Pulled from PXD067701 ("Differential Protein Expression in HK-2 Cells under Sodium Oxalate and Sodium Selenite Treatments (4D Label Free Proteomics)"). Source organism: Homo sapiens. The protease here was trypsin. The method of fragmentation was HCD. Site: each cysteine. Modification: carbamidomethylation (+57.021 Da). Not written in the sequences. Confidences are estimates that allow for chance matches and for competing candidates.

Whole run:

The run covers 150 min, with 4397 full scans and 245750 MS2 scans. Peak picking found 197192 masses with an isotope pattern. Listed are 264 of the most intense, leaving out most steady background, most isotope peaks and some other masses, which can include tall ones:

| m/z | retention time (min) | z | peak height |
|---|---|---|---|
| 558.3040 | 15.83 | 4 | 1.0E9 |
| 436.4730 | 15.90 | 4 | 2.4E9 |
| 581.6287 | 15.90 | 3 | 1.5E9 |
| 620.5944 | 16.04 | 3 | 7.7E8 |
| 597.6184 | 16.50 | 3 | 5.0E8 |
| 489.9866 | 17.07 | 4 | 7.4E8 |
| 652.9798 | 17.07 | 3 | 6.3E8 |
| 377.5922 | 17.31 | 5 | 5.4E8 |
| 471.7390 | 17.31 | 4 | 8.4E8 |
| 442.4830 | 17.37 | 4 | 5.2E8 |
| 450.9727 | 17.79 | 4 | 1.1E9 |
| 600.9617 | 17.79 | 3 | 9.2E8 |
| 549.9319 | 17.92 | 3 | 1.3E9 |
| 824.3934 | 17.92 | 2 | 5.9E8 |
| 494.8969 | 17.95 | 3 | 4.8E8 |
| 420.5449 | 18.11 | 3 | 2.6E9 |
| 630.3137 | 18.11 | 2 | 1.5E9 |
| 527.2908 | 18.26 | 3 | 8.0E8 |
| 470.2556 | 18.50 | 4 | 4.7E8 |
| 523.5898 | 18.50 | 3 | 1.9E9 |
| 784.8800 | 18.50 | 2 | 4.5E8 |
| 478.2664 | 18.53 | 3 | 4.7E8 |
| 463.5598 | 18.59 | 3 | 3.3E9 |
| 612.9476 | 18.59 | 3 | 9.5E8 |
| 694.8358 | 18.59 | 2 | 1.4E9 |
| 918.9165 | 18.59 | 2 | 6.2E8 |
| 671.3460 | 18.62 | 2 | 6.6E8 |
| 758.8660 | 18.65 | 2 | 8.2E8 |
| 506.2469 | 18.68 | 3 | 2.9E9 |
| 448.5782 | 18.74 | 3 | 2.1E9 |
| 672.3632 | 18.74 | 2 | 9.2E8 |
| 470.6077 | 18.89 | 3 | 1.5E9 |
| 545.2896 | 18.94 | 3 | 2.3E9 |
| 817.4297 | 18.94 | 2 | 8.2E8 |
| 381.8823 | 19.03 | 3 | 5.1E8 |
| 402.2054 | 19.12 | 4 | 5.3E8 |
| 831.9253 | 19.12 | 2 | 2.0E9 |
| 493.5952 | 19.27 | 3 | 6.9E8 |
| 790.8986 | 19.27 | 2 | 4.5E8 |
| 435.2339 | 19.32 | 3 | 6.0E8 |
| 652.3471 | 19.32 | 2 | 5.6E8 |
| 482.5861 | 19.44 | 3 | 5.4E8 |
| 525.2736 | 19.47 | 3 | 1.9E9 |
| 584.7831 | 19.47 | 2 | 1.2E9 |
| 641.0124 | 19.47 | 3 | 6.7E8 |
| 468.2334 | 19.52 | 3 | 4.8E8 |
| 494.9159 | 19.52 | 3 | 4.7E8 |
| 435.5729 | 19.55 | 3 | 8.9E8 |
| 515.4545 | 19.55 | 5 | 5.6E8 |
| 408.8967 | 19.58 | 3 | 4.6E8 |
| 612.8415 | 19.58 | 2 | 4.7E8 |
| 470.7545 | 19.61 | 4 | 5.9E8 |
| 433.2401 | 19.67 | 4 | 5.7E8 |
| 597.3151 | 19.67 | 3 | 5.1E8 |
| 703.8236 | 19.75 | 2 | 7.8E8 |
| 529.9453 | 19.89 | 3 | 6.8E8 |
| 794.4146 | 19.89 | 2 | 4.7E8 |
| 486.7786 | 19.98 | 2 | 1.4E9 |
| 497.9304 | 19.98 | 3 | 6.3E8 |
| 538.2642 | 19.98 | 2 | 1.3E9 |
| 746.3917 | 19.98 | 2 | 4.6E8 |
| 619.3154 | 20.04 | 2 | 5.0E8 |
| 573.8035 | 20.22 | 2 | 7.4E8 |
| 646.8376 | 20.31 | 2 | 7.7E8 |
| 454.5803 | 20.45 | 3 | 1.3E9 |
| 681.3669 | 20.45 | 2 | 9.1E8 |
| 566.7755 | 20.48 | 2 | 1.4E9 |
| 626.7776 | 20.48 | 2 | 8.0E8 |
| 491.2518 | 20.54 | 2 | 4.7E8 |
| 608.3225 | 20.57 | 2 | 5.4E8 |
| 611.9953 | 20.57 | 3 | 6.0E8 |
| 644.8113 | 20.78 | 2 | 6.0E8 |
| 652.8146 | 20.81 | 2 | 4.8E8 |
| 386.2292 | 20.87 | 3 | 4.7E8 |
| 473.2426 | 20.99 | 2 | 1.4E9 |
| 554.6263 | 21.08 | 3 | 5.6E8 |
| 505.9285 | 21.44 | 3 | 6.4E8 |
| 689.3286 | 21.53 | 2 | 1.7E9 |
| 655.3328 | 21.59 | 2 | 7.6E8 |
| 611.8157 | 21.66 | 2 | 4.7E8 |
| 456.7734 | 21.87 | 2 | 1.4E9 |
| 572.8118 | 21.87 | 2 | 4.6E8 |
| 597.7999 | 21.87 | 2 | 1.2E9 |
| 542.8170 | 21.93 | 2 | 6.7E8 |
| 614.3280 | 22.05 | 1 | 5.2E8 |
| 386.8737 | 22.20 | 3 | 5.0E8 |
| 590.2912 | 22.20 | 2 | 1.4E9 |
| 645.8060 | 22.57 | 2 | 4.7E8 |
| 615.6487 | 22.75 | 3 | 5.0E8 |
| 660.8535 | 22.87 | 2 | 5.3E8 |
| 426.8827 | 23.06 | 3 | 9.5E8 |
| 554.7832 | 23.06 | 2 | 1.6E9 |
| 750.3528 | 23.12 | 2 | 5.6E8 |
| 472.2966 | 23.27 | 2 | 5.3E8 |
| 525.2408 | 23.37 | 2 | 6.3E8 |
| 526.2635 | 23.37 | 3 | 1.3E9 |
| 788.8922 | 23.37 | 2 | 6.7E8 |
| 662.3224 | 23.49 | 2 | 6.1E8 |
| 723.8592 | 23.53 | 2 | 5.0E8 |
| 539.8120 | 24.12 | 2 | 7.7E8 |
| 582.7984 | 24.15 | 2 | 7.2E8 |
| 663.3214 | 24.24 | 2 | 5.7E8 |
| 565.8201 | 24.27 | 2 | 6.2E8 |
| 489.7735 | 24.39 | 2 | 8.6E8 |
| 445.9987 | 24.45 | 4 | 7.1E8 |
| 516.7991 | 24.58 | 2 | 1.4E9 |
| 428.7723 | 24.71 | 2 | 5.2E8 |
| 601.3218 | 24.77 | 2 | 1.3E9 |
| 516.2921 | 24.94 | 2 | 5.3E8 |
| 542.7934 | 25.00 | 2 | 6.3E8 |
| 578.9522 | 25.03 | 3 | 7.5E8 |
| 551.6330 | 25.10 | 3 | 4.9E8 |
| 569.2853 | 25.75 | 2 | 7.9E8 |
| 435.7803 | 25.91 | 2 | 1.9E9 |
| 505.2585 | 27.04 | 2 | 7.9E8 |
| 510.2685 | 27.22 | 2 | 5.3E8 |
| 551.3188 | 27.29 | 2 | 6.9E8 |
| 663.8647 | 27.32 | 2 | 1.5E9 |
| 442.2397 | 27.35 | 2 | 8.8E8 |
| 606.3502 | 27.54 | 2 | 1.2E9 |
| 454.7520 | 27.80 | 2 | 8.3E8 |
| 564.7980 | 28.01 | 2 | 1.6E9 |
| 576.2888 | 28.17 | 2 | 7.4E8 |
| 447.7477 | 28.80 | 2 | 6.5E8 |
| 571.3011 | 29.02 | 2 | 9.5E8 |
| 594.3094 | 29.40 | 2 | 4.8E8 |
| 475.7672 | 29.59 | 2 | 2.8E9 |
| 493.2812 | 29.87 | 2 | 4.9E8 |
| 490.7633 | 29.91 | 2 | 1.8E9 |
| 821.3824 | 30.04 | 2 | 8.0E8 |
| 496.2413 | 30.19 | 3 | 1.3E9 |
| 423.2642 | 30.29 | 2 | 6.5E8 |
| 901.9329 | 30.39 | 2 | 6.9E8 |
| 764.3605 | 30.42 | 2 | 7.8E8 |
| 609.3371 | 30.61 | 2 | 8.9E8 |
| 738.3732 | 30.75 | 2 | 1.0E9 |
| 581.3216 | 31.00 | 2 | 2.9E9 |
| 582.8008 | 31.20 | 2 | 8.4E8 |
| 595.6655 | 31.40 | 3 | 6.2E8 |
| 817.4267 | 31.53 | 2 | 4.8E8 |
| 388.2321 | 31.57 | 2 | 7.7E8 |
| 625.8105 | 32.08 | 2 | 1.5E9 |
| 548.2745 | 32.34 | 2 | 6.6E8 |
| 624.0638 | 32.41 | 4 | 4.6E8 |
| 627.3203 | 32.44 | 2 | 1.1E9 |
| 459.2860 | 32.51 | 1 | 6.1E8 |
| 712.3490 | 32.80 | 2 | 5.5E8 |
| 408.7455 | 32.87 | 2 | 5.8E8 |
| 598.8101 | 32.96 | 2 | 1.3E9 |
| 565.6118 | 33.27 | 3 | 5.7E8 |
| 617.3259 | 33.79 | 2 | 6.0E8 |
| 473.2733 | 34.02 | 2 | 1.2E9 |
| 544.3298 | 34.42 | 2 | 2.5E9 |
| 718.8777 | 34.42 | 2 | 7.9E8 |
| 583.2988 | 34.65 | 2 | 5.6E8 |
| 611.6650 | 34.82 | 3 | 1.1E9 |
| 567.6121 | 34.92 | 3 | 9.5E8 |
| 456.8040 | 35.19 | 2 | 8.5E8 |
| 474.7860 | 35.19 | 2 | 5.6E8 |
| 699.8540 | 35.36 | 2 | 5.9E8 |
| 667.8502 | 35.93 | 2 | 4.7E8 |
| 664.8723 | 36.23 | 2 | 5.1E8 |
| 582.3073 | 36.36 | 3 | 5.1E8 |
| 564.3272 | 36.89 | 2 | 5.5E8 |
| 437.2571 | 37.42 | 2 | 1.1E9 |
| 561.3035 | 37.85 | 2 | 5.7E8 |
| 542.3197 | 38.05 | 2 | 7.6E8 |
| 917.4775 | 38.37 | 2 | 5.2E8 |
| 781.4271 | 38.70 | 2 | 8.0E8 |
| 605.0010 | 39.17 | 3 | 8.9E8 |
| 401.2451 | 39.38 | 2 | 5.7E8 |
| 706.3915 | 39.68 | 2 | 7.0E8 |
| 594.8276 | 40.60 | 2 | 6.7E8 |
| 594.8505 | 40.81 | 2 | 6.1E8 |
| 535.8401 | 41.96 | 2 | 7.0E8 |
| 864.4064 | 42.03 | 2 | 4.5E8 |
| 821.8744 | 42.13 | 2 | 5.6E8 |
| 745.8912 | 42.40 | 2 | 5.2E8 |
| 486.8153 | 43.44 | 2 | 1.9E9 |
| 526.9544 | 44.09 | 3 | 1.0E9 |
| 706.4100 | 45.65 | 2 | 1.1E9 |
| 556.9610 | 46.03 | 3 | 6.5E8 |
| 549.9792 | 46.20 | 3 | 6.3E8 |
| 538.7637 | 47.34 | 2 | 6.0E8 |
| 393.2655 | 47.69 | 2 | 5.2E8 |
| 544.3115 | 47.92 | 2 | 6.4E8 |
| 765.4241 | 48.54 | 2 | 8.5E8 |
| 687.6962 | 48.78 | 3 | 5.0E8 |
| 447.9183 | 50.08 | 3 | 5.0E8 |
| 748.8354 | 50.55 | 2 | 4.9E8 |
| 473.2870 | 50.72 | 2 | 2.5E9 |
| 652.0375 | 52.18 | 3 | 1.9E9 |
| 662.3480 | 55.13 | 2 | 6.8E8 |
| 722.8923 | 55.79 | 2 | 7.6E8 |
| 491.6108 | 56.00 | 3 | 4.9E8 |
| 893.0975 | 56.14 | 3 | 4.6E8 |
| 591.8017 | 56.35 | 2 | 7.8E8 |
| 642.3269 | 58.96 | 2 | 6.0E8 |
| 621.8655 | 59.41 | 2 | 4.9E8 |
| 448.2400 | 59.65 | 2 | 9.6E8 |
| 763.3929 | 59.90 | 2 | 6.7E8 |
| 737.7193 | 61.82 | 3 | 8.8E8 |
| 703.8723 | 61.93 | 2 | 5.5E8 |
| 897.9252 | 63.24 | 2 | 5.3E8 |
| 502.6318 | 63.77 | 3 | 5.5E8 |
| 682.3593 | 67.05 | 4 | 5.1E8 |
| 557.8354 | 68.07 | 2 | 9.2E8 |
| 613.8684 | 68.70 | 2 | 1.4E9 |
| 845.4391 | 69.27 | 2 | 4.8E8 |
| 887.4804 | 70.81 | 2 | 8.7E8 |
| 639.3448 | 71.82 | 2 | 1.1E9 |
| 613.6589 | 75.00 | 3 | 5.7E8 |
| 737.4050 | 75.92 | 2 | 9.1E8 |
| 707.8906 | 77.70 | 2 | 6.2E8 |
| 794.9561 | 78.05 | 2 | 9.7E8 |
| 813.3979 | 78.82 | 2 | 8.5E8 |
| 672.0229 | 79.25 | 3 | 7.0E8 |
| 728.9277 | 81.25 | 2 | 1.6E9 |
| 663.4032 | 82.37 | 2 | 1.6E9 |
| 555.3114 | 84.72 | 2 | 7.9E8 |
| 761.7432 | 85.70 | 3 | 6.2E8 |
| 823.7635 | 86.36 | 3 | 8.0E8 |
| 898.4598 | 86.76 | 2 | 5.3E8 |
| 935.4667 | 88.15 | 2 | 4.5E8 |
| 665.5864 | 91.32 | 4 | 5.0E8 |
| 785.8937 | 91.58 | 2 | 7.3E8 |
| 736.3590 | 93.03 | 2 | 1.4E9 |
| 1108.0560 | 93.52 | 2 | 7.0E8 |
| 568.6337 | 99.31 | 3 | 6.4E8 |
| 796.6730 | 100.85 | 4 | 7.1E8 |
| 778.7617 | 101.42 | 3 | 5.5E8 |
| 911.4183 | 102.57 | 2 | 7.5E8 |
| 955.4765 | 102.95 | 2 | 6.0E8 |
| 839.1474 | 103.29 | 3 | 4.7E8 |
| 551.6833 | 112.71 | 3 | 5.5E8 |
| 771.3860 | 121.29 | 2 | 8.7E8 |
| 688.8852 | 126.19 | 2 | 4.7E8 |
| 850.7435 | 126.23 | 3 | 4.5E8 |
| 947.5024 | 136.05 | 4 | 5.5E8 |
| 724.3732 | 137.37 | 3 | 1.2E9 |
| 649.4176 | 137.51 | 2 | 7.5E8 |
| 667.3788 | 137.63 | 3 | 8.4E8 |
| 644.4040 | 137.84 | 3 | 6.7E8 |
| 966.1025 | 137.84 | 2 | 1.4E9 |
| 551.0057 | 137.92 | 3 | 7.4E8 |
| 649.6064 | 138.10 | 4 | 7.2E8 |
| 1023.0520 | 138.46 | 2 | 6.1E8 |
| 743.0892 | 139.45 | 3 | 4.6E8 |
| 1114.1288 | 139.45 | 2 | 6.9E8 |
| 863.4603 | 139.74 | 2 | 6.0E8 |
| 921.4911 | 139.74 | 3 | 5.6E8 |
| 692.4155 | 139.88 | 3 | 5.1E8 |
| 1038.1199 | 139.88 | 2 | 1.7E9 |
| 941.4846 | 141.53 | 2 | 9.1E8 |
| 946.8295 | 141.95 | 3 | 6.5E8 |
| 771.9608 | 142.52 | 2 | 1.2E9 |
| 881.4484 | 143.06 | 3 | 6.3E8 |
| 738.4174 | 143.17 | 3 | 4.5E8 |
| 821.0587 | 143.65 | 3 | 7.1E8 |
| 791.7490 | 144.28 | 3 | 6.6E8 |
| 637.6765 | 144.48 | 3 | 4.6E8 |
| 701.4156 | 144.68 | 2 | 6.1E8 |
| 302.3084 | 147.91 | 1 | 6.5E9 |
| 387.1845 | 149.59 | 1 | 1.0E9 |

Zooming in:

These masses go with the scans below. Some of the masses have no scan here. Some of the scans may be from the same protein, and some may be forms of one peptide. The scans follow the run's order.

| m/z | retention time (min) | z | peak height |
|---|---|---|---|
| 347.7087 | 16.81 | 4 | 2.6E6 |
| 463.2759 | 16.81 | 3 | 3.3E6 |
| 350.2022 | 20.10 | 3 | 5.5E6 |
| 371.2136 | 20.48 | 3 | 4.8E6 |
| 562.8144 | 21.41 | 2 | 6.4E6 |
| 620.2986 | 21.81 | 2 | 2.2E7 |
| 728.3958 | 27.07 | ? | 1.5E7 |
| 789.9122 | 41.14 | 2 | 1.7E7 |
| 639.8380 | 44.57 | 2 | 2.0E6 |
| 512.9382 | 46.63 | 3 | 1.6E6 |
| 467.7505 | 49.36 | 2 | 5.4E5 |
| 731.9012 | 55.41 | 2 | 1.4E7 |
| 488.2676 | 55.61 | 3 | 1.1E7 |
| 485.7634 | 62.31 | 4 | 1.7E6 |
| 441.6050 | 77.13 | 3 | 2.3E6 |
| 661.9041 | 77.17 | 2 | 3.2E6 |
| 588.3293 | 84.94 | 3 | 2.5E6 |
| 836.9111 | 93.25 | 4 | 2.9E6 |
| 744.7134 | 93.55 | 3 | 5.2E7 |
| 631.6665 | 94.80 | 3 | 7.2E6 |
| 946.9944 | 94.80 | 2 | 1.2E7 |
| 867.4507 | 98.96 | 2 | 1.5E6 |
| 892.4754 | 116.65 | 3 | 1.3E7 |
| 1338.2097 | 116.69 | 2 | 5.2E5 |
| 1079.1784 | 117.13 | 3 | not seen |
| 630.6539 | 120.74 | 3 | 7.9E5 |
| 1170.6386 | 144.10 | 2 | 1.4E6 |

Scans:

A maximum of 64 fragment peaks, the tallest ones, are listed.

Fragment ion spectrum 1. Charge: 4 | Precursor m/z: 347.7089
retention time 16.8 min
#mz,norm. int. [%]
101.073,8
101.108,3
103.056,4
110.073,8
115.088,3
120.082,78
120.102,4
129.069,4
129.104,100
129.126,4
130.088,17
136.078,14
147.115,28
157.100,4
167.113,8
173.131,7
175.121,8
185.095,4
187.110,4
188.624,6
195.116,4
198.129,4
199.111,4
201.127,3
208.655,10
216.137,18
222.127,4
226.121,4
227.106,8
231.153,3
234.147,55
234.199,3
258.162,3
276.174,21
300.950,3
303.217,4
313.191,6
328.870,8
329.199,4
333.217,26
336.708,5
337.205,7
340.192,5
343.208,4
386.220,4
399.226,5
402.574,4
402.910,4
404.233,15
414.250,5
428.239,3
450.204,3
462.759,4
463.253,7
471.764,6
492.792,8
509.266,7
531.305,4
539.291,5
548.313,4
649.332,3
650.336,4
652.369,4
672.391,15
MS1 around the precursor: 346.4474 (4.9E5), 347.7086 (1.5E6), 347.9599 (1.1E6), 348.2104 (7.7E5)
Explained peaks:
ion	m/z
y1+	147.115
y2+	234.147
y3+	333.217
y3++	167.113
y6+	672.391
y6++	336.708
y9++	492.792
y9+++	328.870
y11+++	414.250
b2+	276.174
b3+	404.233
b8++	471.764
y1-H2O+	129.104
y1-NH3+	130.088
y2-H2O+	216.137
y10-NH3++	548.313
b2-H2O+	258.162
b3-H2O+	386.220
b8-H2O++	462.759
b8-NH3++	463.253
prec-H2O++++	343.208
internal PS-CO	157.100
internal PS	185.095
internal VS	187.110
internal PE-CO	199.111
internal QP	226.121
internal PE	227.106
internal PSK	313.191
internal PEI	340.192
internal PSKPE	539.291
Q immonium	101.073
K immonium	101.108
F immonium	120.082
ID: FKQPSKPEIVSK, probability 0.99
Protein: CD166 antigen (ALCAM, Q13740)

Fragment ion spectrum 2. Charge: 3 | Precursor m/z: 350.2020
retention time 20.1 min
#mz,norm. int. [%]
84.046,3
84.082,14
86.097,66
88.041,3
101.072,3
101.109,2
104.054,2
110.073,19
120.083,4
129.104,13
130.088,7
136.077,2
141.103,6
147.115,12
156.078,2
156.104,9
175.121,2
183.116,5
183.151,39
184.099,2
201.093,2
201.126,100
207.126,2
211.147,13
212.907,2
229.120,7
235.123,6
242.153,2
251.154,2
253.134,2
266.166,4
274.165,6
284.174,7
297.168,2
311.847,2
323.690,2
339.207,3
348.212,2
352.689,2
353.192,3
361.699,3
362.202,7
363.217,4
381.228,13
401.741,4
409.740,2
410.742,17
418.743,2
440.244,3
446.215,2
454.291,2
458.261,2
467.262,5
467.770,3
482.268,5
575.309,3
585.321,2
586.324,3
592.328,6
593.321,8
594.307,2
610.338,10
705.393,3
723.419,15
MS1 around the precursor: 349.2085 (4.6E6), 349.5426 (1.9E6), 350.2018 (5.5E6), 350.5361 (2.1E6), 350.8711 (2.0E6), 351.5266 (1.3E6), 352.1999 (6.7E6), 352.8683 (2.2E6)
Explained peaks:
ion	m/z
y1+	147.115
y2+	284.174
y3+	381.228
y5+	610.338
y6+	723.419
y7++	410.742
y7+++	274.165
b2+	229.120
y1-H2O+	129.104
y1-NH3+	130.088
y3-H2O+	363.217
y5-H2O+	592.328
y7-H2O++	401.741
a1+	88.041
a2+	201.126
internal IP-CO	183.151
internal PH-CO	207.126
internal IP	211.147
internal PH	235.123
internal LQ	242.153
internal PLQ	339.207
Q-NH3 immonium	84.046
K-NH3 immonium	84.082
L/I immonium	86.097
Q immonium	101.072
K immonium	101.109
H immonium	110.073
ID: DIPLQTPHK, probability 0.99
Protein: E3 SUMO-protein ligase RanBP2 (RANBP2, P49792) (or a close relative)

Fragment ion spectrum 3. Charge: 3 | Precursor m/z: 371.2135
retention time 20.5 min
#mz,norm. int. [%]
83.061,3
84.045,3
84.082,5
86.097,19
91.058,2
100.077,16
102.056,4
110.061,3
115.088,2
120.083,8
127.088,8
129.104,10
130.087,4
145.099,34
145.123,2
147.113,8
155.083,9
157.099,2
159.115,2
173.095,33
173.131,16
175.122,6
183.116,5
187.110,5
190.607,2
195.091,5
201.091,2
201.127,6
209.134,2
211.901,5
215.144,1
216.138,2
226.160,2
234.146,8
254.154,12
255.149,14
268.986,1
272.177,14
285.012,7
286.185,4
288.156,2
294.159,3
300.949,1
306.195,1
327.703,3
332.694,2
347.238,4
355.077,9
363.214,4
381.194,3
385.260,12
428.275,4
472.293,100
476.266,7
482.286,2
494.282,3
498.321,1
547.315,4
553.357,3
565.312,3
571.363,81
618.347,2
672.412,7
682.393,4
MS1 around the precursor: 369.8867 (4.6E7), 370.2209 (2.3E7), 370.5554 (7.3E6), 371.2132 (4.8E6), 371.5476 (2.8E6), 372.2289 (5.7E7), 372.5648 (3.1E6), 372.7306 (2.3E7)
Explained peaks:
ion	m/z
y1+	147.113
y2+	234.146
y3+	347.238
y4+	476.266
y5+	547.315
y6+	618.347
b2+	195.091
b3+	294.159
b4+	381.194
b5+	494.282
b6+	565.312
y1-H2O+	129.104
y1-NH3+	130.087
y2-H2O+	216.138
E-H2O immonium	84.045
K-NH3 immonium	84.082
L/I immonium	86.097
E immonium	102.056
ID: GHVSLAAELSK, probability 0.90
Protein: E3 SUMO-protein ligase RanBP2 (RANBP2, P49792)

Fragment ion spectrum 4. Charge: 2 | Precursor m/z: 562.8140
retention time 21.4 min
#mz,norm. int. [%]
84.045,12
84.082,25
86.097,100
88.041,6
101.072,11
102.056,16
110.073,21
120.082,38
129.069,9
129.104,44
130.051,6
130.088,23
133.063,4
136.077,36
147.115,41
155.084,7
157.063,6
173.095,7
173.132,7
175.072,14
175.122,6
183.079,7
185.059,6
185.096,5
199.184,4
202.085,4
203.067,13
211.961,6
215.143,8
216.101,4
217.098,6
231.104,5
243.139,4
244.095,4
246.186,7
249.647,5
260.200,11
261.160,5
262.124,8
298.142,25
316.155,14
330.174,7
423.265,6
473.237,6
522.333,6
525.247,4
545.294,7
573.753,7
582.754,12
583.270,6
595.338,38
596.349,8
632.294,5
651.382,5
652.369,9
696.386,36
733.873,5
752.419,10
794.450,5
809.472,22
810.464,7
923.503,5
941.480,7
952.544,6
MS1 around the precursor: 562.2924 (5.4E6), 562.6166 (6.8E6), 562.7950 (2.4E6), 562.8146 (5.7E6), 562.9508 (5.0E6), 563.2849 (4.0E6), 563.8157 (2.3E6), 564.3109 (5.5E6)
Explained peaks:
ion	m/z
y1+	175.122
y5+	595.338
y6+	696.386
y7+	809.472
b2+	203.067
b3+	316.155
b2-H2O+	185.059
b3-H2O+	298.142
a1+	88.041
a2+	175.072
L/I immonium	86.097
H immonium	110.073
ID: DSLITPHVSR, probability 0.99
Protein: E3 SUMO-protein ligase RanBP2 (RANBP2, P49792) (or a close relative)

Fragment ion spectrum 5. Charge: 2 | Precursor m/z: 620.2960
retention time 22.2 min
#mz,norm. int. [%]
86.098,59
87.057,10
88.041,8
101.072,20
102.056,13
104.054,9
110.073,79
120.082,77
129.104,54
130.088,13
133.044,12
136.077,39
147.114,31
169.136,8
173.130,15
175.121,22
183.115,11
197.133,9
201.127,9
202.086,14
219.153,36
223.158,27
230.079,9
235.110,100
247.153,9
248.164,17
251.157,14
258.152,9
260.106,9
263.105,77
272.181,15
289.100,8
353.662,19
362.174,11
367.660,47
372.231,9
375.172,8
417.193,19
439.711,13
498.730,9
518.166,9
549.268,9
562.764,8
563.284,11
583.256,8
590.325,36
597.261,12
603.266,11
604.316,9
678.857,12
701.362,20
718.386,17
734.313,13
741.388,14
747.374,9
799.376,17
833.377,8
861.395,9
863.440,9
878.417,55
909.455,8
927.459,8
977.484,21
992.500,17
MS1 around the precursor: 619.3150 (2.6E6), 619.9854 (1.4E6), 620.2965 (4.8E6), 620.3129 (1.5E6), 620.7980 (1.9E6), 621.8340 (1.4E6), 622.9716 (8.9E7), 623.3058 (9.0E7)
Explained peaks:
ion	m/z
y1+	147.114
y2+	248.164
y6+	590.325
y7+	718.386
y8+	878.417
y8++	439.711
y9+	977.484
b2+	263.105
b3+	362.174
y1-H2O+	129.104
y1-NH3+	130.088
y5-H2O++	258.152
y7-NH3+	701.362
y8-NH3+	861.395
a1+	88.041
a2+	235.110
internal GGD	230.079
internal CQ	289.100
L/I immonium	86.098
Q immonium	101.072
F immonium	120.082
C(cam) immonium	133.044
ID: DFVCQGGDITK, probability 0.99
Protein: E3 SUMO-protein ligase RanBP2 (RANBP2, P49792)

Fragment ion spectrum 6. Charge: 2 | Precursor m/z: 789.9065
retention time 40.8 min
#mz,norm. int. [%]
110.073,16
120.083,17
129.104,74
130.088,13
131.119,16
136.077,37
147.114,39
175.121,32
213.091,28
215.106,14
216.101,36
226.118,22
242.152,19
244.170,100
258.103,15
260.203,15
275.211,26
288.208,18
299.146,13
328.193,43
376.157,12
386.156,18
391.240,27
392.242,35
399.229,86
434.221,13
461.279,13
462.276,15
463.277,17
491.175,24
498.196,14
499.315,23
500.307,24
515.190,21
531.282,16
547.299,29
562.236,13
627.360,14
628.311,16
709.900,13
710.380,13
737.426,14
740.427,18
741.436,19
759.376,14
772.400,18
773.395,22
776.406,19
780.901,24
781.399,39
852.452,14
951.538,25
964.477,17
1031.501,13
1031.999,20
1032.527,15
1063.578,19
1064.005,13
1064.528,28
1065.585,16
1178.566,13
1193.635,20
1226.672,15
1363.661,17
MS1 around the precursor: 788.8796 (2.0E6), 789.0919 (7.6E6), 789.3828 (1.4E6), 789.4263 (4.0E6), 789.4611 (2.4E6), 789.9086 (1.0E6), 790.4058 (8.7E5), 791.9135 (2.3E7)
Explained peaks:
ion	m/z
y1+	147.114
y2+	275.211
y4+	461.279
y6+	737.426
y7+	852.452
y8+	951.538
y10+	1193.635
y12++	709.900
b3+	386.156
b4+	515.190
y1-H2O+	129.104
y1-NH3+	130.088
prec-H2O++	780.901
prec-NH3++	781.399
Y immonium	136.077
ID: CPQEIVDYIADKK, probability 0.90
Protein: Acyl carrier protein, mitochondrial (NDUFAB1, O14561)

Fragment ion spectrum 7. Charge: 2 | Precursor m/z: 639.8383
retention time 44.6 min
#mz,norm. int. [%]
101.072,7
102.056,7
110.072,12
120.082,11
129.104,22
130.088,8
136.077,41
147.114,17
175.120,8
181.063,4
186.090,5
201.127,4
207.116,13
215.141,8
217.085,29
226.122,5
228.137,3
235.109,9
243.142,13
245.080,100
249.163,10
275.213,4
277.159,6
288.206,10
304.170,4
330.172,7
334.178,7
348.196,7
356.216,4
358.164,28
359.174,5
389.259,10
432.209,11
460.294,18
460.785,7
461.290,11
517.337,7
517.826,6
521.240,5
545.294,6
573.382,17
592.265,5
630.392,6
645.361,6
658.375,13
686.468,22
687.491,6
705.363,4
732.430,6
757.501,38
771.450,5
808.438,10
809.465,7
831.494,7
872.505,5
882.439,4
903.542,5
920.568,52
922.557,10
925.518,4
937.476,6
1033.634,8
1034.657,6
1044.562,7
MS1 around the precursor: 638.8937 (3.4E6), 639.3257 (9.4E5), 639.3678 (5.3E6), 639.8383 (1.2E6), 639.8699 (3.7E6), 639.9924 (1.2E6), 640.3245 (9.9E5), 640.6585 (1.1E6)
Explained peaks:
ion	m/z
y1+	175.120
y3+	432.209
y4+	545.294
y5+	658.375
y6+	771.450
y7+	872.505
y9+	1044.562
b2+	235.109
a2+	207.116
Y immonium	136.077
ID: AYGDTIIIPCR, probability 0.90
Protein: CD166 antigen (ALCAM, Q13740)

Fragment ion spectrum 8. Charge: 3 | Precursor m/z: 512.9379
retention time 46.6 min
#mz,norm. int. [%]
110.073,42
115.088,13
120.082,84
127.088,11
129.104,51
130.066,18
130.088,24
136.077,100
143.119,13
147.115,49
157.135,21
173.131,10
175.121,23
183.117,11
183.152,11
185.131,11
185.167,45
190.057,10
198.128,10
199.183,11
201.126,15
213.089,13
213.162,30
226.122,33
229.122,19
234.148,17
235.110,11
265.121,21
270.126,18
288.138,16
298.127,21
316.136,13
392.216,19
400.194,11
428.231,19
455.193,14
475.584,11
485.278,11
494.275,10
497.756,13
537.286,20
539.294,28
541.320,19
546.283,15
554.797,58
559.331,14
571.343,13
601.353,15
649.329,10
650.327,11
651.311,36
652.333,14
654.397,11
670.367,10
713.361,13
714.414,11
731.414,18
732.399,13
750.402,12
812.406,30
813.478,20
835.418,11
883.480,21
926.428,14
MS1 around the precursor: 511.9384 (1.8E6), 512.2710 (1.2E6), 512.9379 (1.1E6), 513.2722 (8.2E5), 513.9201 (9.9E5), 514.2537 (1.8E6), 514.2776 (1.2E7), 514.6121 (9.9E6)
Explained peaks:
ion	m/z
y1+	147.115
y2+	234.148
y4+	428.231
y5+	541.320
y6+	654.397
y8+	883.480
y10++	554.797
b2+	316.136
b11++	652.333
y1-H2O+	129.104
y1-NH3+	130.088
y9-NH3++	497.756
y10-NH3++	546.283
b2-H2O+	298.127
a2+	288.138
internal PQND	455.193
H immonium	110.073
ID: EWLPQNDLLGHSK, probability 0.99
Protein: 2-hydroxyacylsphingosine 1-beta-galactosyltransferase (UGT8, Q16880)

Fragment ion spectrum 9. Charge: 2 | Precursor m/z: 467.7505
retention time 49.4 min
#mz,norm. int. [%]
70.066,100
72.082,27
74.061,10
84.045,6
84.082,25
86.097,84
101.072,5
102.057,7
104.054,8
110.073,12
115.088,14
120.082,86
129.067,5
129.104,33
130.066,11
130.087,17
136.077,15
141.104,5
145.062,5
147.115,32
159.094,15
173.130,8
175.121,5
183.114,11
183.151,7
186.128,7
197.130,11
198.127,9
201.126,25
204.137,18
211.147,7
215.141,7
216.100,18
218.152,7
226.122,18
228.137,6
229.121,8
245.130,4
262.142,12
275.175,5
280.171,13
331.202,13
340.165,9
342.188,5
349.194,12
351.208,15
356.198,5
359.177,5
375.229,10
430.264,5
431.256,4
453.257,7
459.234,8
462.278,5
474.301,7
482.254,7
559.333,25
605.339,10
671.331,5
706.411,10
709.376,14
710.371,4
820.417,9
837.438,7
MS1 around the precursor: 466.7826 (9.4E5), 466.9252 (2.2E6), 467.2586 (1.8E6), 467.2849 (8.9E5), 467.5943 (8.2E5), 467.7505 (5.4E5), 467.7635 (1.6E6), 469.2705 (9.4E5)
Explained peaks:
ion	m/z
y1+	147.115
y2+	204.137
y3+	351.208
y4+	482.254
y6+	709.376
y7+	837.438
b2+	226.122
b3+	340.165
b4+	453.257
y1-H2O+	129.104
y1-NH3+	130.087
y2-H2O+	186.128
y7-NH3+	820.417
a2+	198.127
prec-NH3++	459.234
internal NL	228.137
internal QNL	356.198
internal NLM	359.177
P immonium	70.066
Q-NH3 immonium	84.045
K-NH3 immonium	84.082
L/I immonium	86.097
Q immonium	101.072
M immonium	104.054
F immonium	120.082
ID: PQNLMFGK, probability 0.99
Protein: CD166 antigen (ALCAM, Q13740)

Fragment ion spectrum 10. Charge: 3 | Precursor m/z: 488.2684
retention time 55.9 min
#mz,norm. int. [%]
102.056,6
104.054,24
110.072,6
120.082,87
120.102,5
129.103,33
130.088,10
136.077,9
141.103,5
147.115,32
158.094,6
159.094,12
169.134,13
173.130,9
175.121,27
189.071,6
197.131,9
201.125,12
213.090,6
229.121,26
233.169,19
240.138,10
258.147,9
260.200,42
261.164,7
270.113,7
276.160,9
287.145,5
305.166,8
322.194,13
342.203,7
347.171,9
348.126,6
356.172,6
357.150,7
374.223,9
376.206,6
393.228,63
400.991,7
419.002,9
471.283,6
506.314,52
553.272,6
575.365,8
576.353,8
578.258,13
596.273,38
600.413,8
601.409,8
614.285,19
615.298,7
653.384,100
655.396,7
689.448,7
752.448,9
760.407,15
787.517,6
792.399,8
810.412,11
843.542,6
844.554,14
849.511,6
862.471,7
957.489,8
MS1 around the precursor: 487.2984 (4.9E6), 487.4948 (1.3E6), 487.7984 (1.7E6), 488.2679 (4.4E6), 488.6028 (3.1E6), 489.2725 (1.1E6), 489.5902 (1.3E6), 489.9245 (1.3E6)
Explained peaks:
ion	m/z
y1+	175.121
y2+	322.194
y3+	393.228
y4+	506.314
y5+	653.384
y6+	752.448
y7+	849.511
b2+	258.147
b6+	614.285
b7++	356.172
b8+	810.412
y1-NH3+	158.094
y2-NH3+	305.166
y3-NH3+	376.206
b2-H2O+	240.138
b6-H2O+	596.273
b7-H2O++	347.171
b8-H2O+	792.399
a1+	102.056
internal PV-CO	169.134
internal PV	197.131
internal PD	213.090
internal FI-CO	233.169
internal FI	261.164
internal PDG	270.113
F immonium	120.082
ID: EKPDGSPVFIAFR, probability 0.99
Protein: CD166 antigen (ALCAM, Q13740)

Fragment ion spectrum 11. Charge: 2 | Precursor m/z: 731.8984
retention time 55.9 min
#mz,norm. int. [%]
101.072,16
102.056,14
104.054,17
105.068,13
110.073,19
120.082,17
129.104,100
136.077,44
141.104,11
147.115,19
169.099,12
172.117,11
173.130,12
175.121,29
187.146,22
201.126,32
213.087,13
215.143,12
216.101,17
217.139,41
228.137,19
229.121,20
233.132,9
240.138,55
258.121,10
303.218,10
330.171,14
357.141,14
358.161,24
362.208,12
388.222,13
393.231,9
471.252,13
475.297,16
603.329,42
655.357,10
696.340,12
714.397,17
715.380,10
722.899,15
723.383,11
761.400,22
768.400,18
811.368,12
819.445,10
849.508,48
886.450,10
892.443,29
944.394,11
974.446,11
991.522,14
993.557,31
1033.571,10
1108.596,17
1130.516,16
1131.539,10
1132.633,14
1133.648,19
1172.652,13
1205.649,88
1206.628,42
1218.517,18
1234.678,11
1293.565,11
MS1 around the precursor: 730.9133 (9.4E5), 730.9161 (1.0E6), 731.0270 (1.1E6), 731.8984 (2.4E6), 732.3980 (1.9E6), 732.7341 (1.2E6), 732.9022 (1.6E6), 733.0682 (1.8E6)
The same neutral mass as scan 10, in a different charge state and at about the same time. Recurring here: scan 10's y1+, y3+ and y7+.
Explained peaks:
ion	m/z
y1+	175.121
y3+	393.231
y7+	849.508
y9+	993.557
y10+	1108.596
y11+	1205.649
y11++	603.329
b2-H2O+	240.138
a1+	102.056
prec-H2O++	722.899
prec-NH3++	723.383
F immonium	120.082
ID: EKPDGSPVFIAFR, probability 0.99
Protein: CD166 antigen (ALCAM, Q13740)

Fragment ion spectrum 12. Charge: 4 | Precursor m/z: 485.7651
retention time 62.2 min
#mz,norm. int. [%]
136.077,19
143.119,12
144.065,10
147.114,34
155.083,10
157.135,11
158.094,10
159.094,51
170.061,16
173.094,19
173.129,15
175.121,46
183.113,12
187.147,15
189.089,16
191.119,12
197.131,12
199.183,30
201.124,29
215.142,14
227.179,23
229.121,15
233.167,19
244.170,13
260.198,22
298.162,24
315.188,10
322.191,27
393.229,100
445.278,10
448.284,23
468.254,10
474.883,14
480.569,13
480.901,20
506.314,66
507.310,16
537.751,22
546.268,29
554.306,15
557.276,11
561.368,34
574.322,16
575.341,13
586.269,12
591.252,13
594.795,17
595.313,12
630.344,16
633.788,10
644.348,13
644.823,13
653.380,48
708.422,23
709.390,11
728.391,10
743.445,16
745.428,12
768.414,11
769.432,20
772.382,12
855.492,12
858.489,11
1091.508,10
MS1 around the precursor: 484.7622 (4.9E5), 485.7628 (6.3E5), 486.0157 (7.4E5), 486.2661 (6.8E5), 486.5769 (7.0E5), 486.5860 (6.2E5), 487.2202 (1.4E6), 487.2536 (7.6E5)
Compared with scan 10, this peptide measures about 477.25 Da heavier. Recurring here: that scan's y1+, y2+, y3+, y4+ and y5+. Shifted by that mass, divided by the ion's charge: that scan's b7++ to 594.795 (b10++ here).
Explained peaks:
ion	m/z
y1+	175.121
y2+	322.191
y3+	393.229
y4+	506.314
y5+	653.380
b2+	315.188
b2++	158.094
b9++	546.268
b10++	594.795
b9-NH3++	537.751
Y immonium	136.077
W immonium	159.094
ID: WKYEKPDGSPVFIAFR, probability 0.99
Protein: CD166 antigen (ALCAM, Q13740)

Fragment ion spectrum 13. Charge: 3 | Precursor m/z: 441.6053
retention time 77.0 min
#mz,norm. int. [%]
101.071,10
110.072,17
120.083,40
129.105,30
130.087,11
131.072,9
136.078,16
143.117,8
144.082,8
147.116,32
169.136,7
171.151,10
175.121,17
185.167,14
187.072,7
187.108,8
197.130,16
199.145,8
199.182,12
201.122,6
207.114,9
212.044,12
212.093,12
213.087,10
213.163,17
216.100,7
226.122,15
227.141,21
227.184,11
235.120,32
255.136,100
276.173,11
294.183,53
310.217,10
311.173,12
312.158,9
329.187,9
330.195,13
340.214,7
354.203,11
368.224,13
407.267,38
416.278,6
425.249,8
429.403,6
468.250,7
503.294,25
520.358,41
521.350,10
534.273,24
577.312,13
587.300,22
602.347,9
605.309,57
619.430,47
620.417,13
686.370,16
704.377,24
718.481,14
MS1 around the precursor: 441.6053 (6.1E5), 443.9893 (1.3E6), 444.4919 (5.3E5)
Explained peaks:
ion	m/z
y1+	147.116
y2+	294.183
y3+	407.267
y4+	520.358
y5+	619.430
y5++	310.217
y6+	718.481
b2+	235.120
b5+	534.273
b6+	605.309
b7+	704.377
y1-H2O+	129.105
y1-NH3+	130.087
y2-H2O+	276.173
b3-H2O+	330.195
b6-H2O+	587.300
b7-H2O+	686.370
a6+	577.312
internal VV-CO	171.151
internal VI-CO	185.167
internal EG	187.072
internal VV	199.145
internal VI	213.163
internal PLEGA	468.250
H immonium	110.072
F immonium	120.083
ID: HPLEGAVVIIFK, probability 0.99
Protein: CD166 antigen (ALCAM, Q13740)

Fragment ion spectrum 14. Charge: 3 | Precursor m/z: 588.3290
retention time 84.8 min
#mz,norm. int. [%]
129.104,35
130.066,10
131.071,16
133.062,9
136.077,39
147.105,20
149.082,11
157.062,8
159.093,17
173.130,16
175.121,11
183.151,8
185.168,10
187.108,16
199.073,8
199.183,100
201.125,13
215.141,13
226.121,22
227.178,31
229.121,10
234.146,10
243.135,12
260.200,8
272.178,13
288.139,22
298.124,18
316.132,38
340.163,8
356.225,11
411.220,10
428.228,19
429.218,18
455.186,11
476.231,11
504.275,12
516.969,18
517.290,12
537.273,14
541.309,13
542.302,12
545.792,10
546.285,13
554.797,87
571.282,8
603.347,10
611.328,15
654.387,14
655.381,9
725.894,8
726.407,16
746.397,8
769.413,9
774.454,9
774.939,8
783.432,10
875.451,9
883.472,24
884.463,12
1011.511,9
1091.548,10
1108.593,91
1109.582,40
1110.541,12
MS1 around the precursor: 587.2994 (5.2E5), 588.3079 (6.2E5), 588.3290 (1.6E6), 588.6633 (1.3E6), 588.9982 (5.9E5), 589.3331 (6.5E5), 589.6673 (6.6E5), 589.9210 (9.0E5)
Against scan 8, the neutral mass is about 226.17 Da heavier. The peaks in common include scan 8's y2+, y4+, y5+, y6+, y8+ and y10++. Shifted by that mass: scan 8's b2+ to 542.302 (b4+ here).
Explained peaks:
ion	m/z
y2+	234.146
y4+	428.228
y5+	541.309
y6+	654.387
y7+	769.413
y8+	883.472
y9+	1011.511
y10+	1108.593
y10++	554.797
y11++	611.328
b2+	227.178
b3+	356.225
b4+	542.302
b5+	655.381
b9+	1109.582
y1-H2O+	129.104
y10-H2O++	545.792
y10-NH3++	546.285
b9-H2O+	1091.548
a2+	199.183
internal DL-CO	201.125
internal IE-CO	215.141
internal PQ	226.121
internal DL	229.121
internal IE	243.135
internal EW-CO	288.139
internal EW	316.132
internal PQN	340.163
internal IEW	429.218
W immonium	159.093
ID: LIEWLPQNDLLGHSK, probability 0.99
Protein: 2-hydroxyacylsphingosine 1-beta-galactosyltransferase (UGT8, Q16880)

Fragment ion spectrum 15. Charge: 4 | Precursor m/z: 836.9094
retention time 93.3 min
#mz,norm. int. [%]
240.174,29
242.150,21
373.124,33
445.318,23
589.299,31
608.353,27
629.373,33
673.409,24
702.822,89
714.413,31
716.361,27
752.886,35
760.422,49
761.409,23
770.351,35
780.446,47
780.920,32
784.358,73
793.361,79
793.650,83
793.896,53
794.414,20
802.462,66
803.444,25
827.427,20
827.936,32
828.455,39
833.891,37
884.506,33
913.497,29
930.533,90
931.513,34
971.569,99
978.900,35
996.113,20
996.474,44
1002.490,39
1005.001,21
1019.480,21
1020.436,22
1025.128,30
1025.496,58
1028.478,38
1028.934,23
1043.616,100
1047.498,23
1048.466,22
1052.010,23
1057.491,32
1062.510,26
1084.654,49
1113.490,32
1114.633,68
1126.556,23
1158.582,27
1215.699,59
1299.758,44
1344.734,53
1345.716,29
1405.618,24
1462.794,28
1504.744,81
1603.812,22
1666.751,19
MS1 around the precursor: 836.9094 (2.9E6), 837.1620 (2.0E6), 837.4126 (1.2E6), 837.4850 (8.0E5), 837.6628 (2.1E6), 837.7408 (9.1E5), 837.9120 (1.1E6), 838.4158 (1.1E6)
Explained peaks:
ion	m/z
y4+	445.318
y7+	802.462
y8+	930.533
y9+	1043.616
y10+	1114.633
y11+	1215.699
y11++	608.353
y12+	1344.734
y13+	1504.744
y13++	752.886
y14+	1603.812
y18++	1005.001
y19++	1062.510
y20++	1126.556
y28+++	1057.491
b8+	793.361
y8-NH3+	913.497
y14-NH3++	793.896
y18-NH3++	996.474
ID: SSPSFSSLHYQDAGNYVCETALQEVEGLKK, probability 0.90
Protein: CD166 antigen (ALCAM, Q13740)

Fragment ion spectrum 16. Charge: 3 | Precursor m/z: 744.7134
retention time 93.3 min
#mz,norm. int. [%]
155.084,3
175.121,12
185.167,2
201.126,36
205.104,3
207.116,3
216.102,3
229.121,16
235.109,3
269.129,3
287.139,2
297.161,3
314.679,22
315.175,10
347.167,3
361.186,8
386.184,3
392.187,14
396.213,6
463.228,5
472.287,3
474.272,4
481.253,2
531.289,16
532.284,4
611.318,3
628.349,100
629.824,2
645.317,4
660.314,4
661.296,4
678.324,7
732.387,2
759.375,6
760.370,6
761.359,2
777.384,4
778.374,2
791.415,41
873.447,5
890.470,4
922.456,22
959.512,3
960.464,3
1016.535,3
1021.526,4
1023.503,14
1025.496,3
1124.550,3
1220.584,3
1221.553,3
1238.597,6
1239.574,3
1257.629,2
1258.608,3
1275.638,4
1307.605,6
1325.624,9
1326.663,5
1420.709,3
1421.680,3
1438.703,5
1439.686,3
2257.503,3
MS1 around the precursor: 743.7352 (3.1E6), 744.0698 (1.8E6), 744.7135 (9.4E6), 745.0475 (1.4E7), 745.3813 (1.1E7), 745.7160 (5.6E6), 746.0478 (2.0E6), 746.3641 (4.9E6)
Explained peaks: no ion series assigned
ID: no reliable match

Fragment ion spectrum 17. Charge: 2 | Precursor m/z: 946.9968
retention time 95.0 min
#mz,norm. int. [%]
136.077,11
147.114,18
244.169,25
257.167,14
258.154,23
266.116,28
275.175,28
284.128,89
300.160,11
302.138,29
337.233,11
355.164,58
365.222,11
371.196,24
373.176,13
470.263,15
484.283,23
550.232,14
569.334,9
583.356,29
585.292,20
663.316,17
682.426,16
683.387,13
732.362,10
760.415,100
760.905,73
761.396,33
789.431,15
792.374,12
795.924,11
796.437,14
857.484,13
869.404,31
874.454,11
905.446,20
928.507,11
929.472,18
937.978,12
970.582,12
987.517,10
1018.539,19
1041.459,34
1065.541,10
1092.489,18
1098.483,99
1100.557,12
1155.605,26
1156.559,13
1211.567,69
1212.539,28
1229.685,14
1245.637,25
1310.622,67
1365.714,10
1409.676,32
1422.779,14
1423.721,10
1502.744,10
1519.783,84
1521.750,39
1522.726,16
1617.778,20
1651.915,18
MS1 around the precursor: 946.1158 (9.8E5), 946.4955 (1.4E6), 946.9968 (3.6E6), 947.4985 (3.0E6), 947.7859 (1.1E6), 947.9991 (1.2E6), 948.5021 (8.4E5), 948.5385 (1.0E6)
Explained peaks:
ion	m/z
y1+	147.114
y2+	275.175
y4+	550.232
y5+	663.316
y6+	792.374
y7+	905.446
y8+	1018.539
y9+	1155.605
y11+	1365.714
y12+	1422.779
y13+	1519.783
y13++	760.415
y14++	795.924
y3-NH3+	373.176
y13-NH3+	1502.744
prec-H2O++	937.978
internal PGPI	365.222
internal TTAP	371.196
ID: (+43.01)-GTTAPGPIHLLELCDQK, probability 0.85
Protein: Inner centromere protein (INCENP, Q9NQS7)

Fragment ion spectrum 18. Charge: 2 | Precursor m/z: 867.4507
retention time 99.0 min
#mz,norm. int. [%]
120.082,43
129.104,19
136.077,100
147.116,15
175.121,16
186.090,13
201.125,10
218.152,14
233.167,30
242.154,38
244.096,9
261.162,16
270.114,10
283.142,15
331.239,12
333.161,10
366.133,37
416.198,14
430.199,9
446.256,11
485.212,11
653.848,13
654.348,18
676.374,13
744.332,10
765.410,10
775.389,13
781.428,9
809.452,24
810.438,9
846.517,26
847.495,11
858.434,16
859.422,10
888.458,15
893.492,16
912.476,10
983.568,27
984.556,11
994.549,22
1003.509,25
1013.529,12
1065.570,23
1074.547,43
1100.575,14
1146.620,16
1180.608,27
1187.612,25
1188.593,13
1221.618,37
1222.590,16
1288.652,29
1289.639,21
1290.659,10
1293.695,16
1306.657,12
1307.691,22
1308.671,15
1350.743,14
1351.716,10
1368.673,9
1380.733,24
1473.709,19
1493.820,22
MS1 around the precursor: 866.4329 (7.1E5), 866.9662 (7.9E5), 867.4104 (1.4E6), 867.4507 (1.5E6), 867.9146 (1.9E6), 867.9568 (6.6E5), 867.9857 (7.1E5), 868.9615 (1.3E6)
Explained peaks:
ion	m/z
y1+	147.116
y2+	218.152
y3+	331.239
y4+	446.256
y7+	765.410
y8+	912.476
y9+	1013.529
y10+	1100.575
y11+	1187.612
y12+	1288.652
y14+	1473.709
b2+	261.162
y1-H2O+	129.104
y2-NH3+	201.125
a2+	233.167
prec-H2O++	858.434
internal FGQ	333.161
F immonium	120.082
ID: IFGQTSSTFTFADLAK, probability 0.99
Protein: E3 SUMO-protein ligase RanBP2 (RANBP2, P49792)

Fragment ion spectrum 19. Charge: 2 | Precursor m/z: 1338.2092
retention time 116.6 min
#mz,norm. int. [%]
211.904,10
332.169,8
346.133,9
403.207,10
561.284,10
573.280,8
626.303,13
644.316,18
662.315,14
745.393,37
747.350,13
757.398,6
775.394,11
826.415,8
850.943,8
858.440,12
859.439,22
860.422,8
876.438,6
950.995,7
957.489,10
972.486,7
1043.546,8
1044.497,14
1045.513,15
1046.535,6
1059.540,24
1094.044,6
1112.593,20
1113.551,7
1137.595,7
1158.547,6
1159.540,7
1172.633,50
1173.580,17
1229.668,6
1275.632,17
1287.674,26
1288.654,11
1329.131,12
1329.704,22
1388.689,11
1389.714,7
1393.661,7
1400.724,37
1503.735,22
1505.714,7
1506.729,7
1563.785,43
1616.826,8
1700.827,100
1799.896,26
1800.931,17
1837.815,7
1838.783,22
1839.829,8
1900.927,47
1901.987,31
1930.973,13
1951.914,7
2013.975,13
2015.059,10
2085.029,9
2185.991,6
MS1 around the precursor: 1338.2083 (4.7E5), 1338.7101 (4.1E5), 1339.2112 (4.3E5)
Explained peaks:
ion	m/z
y7+	745.393
y8+	859.439
y10+	1059.540
y11+	1172.633
y12+	1287.674
y13+	1400.724
y14+	1563.785
y15+	1700.827
y15++	850.943
y16+	1799.896
y17++	950.995
b3+	332.169
b4+	403.207
b7+	662.315
b8+	775.394
b9+	876.438
b11+	1112.593
b12+	1275.632
b14+	1503.735
b15+	1616.826
b18+	1930.973
b6-H2O+	573.280
b7-H2O+	644.316
b8-H2O+	757.398
b9-H2O+	858.440
b10-H2O+	957.489
ID: SMIASTAITVHYLDLSLNPSGEVTR, probability 0.99
Protein: CD166 antigen (ALCAM, Q13740)

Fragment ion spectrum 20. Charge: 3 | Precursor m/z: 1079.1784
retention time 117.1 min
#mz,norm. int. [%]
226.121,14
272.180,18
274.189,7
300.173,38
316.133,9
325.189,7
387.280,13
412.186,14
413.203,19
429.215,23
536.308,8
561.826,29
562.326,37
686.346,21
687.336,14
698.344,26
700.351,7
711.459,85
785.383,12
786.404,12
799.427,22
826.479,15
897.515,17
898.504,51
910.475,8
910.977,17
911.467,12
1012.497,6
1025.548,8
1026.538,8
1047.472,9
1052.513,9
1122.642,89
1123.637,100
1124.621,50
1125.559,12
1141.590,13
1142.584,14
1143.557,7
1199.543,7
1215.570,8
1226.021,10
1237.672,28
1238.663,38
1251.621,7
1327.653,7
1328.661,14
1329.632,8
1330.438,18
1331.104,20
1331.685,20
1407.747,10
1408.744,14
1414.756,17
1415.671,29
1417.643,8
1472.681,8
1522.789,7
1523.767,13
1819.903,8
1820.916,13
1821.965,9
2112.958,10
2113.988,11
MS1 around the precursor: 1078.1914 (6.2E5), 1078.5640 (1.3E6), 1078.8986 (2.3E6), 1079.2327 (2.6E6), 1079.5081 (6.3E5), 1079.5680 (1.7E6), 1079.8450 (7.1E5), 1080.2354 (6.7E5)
Explained peaks:
ion	m/z
y4+	536.308
y10+	1328.661
y11+	1415.671
b2+	300.173
b3+	429.215
b6+	786.404
b9+	1143.557
y13-H2O++	785.383
a2+	272.180
ID: LWEFPINNEAGFDDDGSEFHEHIFLEK, probability 0.90
Protein: Small ribosomal subunit protein mS31 (MRPS31, Q92665)
Likely co-fragmented peptide: KEEEAVLVGGEWSPSLDGLDPQADPQVLVR/3 at m/z 1078.57, with y2+ 274.189, y7+ 826.479, y8+ 897.515, b12+ 1327.653, y14+ 1522.789

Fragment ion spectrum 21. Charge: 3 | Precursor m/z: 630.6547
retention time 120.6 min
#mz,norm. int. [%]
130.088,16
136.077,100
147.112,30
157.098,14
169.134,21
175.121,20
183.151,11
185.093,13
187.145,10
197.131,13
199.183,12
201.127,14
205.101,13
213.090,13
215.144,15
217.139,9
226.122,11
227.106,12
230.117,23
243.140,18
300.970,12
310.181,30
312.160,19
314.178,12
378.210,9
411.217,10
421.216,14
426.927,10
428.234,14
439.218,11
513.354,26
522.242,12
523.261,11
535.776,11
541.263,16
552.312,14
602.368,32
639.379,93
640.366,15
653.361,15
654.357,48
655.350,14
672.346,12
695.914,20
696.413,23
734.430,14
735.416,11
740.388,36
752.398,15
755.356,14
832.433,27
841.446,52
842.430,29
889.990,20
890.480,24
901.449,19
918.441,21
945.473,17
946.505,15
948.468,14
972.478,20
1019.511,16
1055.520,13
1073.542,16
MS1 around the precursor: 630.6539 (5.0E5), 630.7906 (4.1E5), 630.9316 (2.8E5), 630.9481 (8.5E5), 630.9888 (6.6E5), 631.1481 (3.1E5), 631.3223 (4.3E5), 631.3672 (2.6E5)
Explained peaks:
ion	m/z
y1+	147.112
y2+	310.181
y3+	439.218
y4+	552.312
y5+	653.361
y6+	740.388
y7+	841.446
y7++	421.216
y8+	972.478
y9+	1073.542
b2+	213.090
b3+	312.160
b5+	541.263
b6+	654.357
b8+	918.441
y1-NH3+	130.088
y9-H2O+	1055.520
b5-H2O+	523.261
b8-NH3+	901.449
a2+	185.093
prec++	945.473
Y immonium	136.077
ID: DPVTQLYTMTSTLEYK, probability 0.99
Protein: CD166 antigen (ALCAM, Q13740)

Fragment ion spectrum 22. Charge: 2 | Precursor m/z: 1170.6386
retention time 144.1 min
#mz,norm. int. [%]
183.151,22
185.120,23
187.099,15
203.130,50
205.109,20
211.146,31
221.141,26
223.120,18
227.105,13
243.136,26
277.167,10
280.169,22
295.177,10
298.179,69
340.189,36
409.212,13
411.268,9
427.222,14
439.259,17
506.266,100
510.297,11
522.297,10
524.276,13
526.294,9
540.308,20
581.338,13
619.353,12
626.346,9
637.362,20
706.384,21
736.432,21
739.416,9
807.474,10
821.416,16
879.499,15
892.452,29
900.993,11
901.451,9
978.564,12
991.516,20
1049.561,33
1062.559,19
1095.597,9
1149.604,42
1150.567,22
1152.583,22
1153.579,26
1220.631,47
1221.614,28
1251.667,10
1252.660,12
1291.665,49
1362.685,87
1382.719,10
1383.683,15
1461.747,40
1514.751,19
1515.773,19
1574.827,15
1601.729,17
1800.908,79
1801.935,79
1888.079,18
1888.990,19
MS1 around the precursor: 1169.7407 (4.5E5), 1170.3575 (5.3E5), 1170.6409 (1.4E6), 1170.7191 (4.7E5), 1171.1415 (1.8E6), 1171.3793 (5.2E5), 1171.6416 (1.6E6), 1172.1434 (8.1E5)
Explained peaks:
ion	m/z
y3+	409.212
y4+	506.266
y5+	619.353
y6+	706.384
y7+	821.416
y8+	892.452
y9+	991.516
y10+	1062.559
y11+	1149.604
y12+	1220.631
y13+	1291.665
y14+	1362.685
y18++	900.993
y21++	1049.561
b2+	243.136
b3+	340.189
b5+	540.308
b6+	637.362
b8+	879.499
b9+	978.564
b5-H2O+	522.297
internal PL-CO	183.151
internal PL	211.146
internal EP	227.105
internal PLS-H2O	280.169
internal PLS	298.179
internal EPLS	427.222
internal PELV	439.259
internal PELVA	510.297
internal PLSPE	524.276
internal PELVAA	581.338
ID: IEPLSPELVAAASAVADSLPFDK, probability 0.99
Protein: Small ribosomal subunit protein mS31 (MRPS31, Q92665)

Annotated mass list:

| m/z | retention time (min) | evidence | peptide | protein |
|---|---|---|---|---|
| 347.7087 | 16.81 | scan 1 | FKQPSKPEIVSK | ALCAM |
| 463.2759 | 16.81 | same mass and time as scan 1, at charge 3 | FKQPSKPEIVSK | ALCAM |
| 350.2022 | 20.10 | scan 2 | DIPLQTPHK | RANBP2 (or a close relative) |
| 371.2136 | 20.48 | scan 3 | GHVSLAAELSK | RANBP2 |
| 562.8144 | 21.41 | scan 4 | DSLITPHVSR | RANBP2 (or a close relative) |
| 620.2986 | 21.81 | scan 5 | DFVCQGGDITK | RANBP2 |
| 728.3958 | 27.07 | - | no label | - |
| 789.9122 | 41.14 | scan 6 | CPQEIVDYIADKK | NDUFAB1 |
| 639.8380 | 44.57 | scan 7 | AYGDTIIIPCR | ALCAM |
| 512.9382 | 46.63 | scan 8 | EWLPQNDLLGHSK | UGT8 |
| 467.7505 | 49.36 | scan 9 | PQNLMFGK | ALCAM |
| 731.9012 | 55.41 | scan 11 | EKPDGSPVFIAFR | ALCAM |
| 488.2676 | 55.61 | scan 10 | EKPDGSPVFIAFR | ALCAM |
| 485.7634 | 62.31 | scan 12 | WKYEKPDGSPVFIAFR | ALCAM |
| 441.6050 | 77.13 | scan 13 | HPLEGAVVIIFK | ALCAM |
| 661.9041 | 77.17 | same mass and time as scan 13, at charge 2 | HPLEGAVVIIFK | ALCAM |
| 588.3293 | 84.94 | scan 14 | LIEWLPQNDLLGHSK | UGT8 |
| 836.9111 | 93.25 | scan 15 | SSPSFSSLHYQDAGNYVCETALQEVEGLKK | ALCAM |
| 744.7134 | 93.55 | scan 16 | no label | - |
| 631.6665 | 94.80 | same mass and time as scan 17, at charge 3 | (+43.01)-GTTAPGPIHLLELCDQK | INCENP |
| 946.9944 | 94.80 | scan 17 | (+43.01)-GTTAPGPIHLLELCDQK | INCENP |
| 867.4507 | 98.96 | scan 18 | IFGQTSSTFTFADLAK | RANBP2 |
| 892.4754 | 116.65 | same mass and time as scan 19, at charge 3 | SMIASTAITVHYLDLSLNPSGEVTR | ALCAM |
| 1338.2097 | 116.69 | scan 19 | SMIASTAITVHYLDLSLNPSGEVTR | ALCAM |
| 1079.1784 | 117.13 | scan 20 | LWEFPINNEAGFDDDGSEFHEHIFLEK | MRPS31 |
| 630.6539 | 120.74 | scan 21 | DPVTQLYTMTSTLEYK | ALCAM |
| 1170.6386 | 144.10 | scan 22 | IEPLSPELVAAASAVADSLPFDK | MRPS31 |

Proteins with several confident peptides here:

- Scans 1, 7, 9, 10, 11, 12, 13, 15, 19 and 21: 9 peptides of CD166 antigen (ALCAM, Q13740). These scans cover residues 34-44, 48-71, 131-142, 178-189, 193-208, 320-344 and 375-404 of its 583 residues.
- Scans 2, 3, 4, 5 and 18: 5 peptides of E3 SUMO-protein ligase RanBP2 (RANBP2, P49792). These scans cover residues 1937-1952, 2148-2156, 2446-2455, 3050-3060 and 3119-3129 of its 3224 residues. 2 of the peptides could also come from a close relative.
- Scans 8 and 14: 2 peptides of 2-hydroxyacylsphingosine 1-beta-galactosyltransferase (UGT8, Q16880). These scans cover residues 337-351 of its 541 residues.
- Scans 20 and 22: 2 peptides of Small ribosomal subunit protein mS31 (MRPS31, Q92665). These scans cover residues 148-170 and 310-336 of its 395 residues.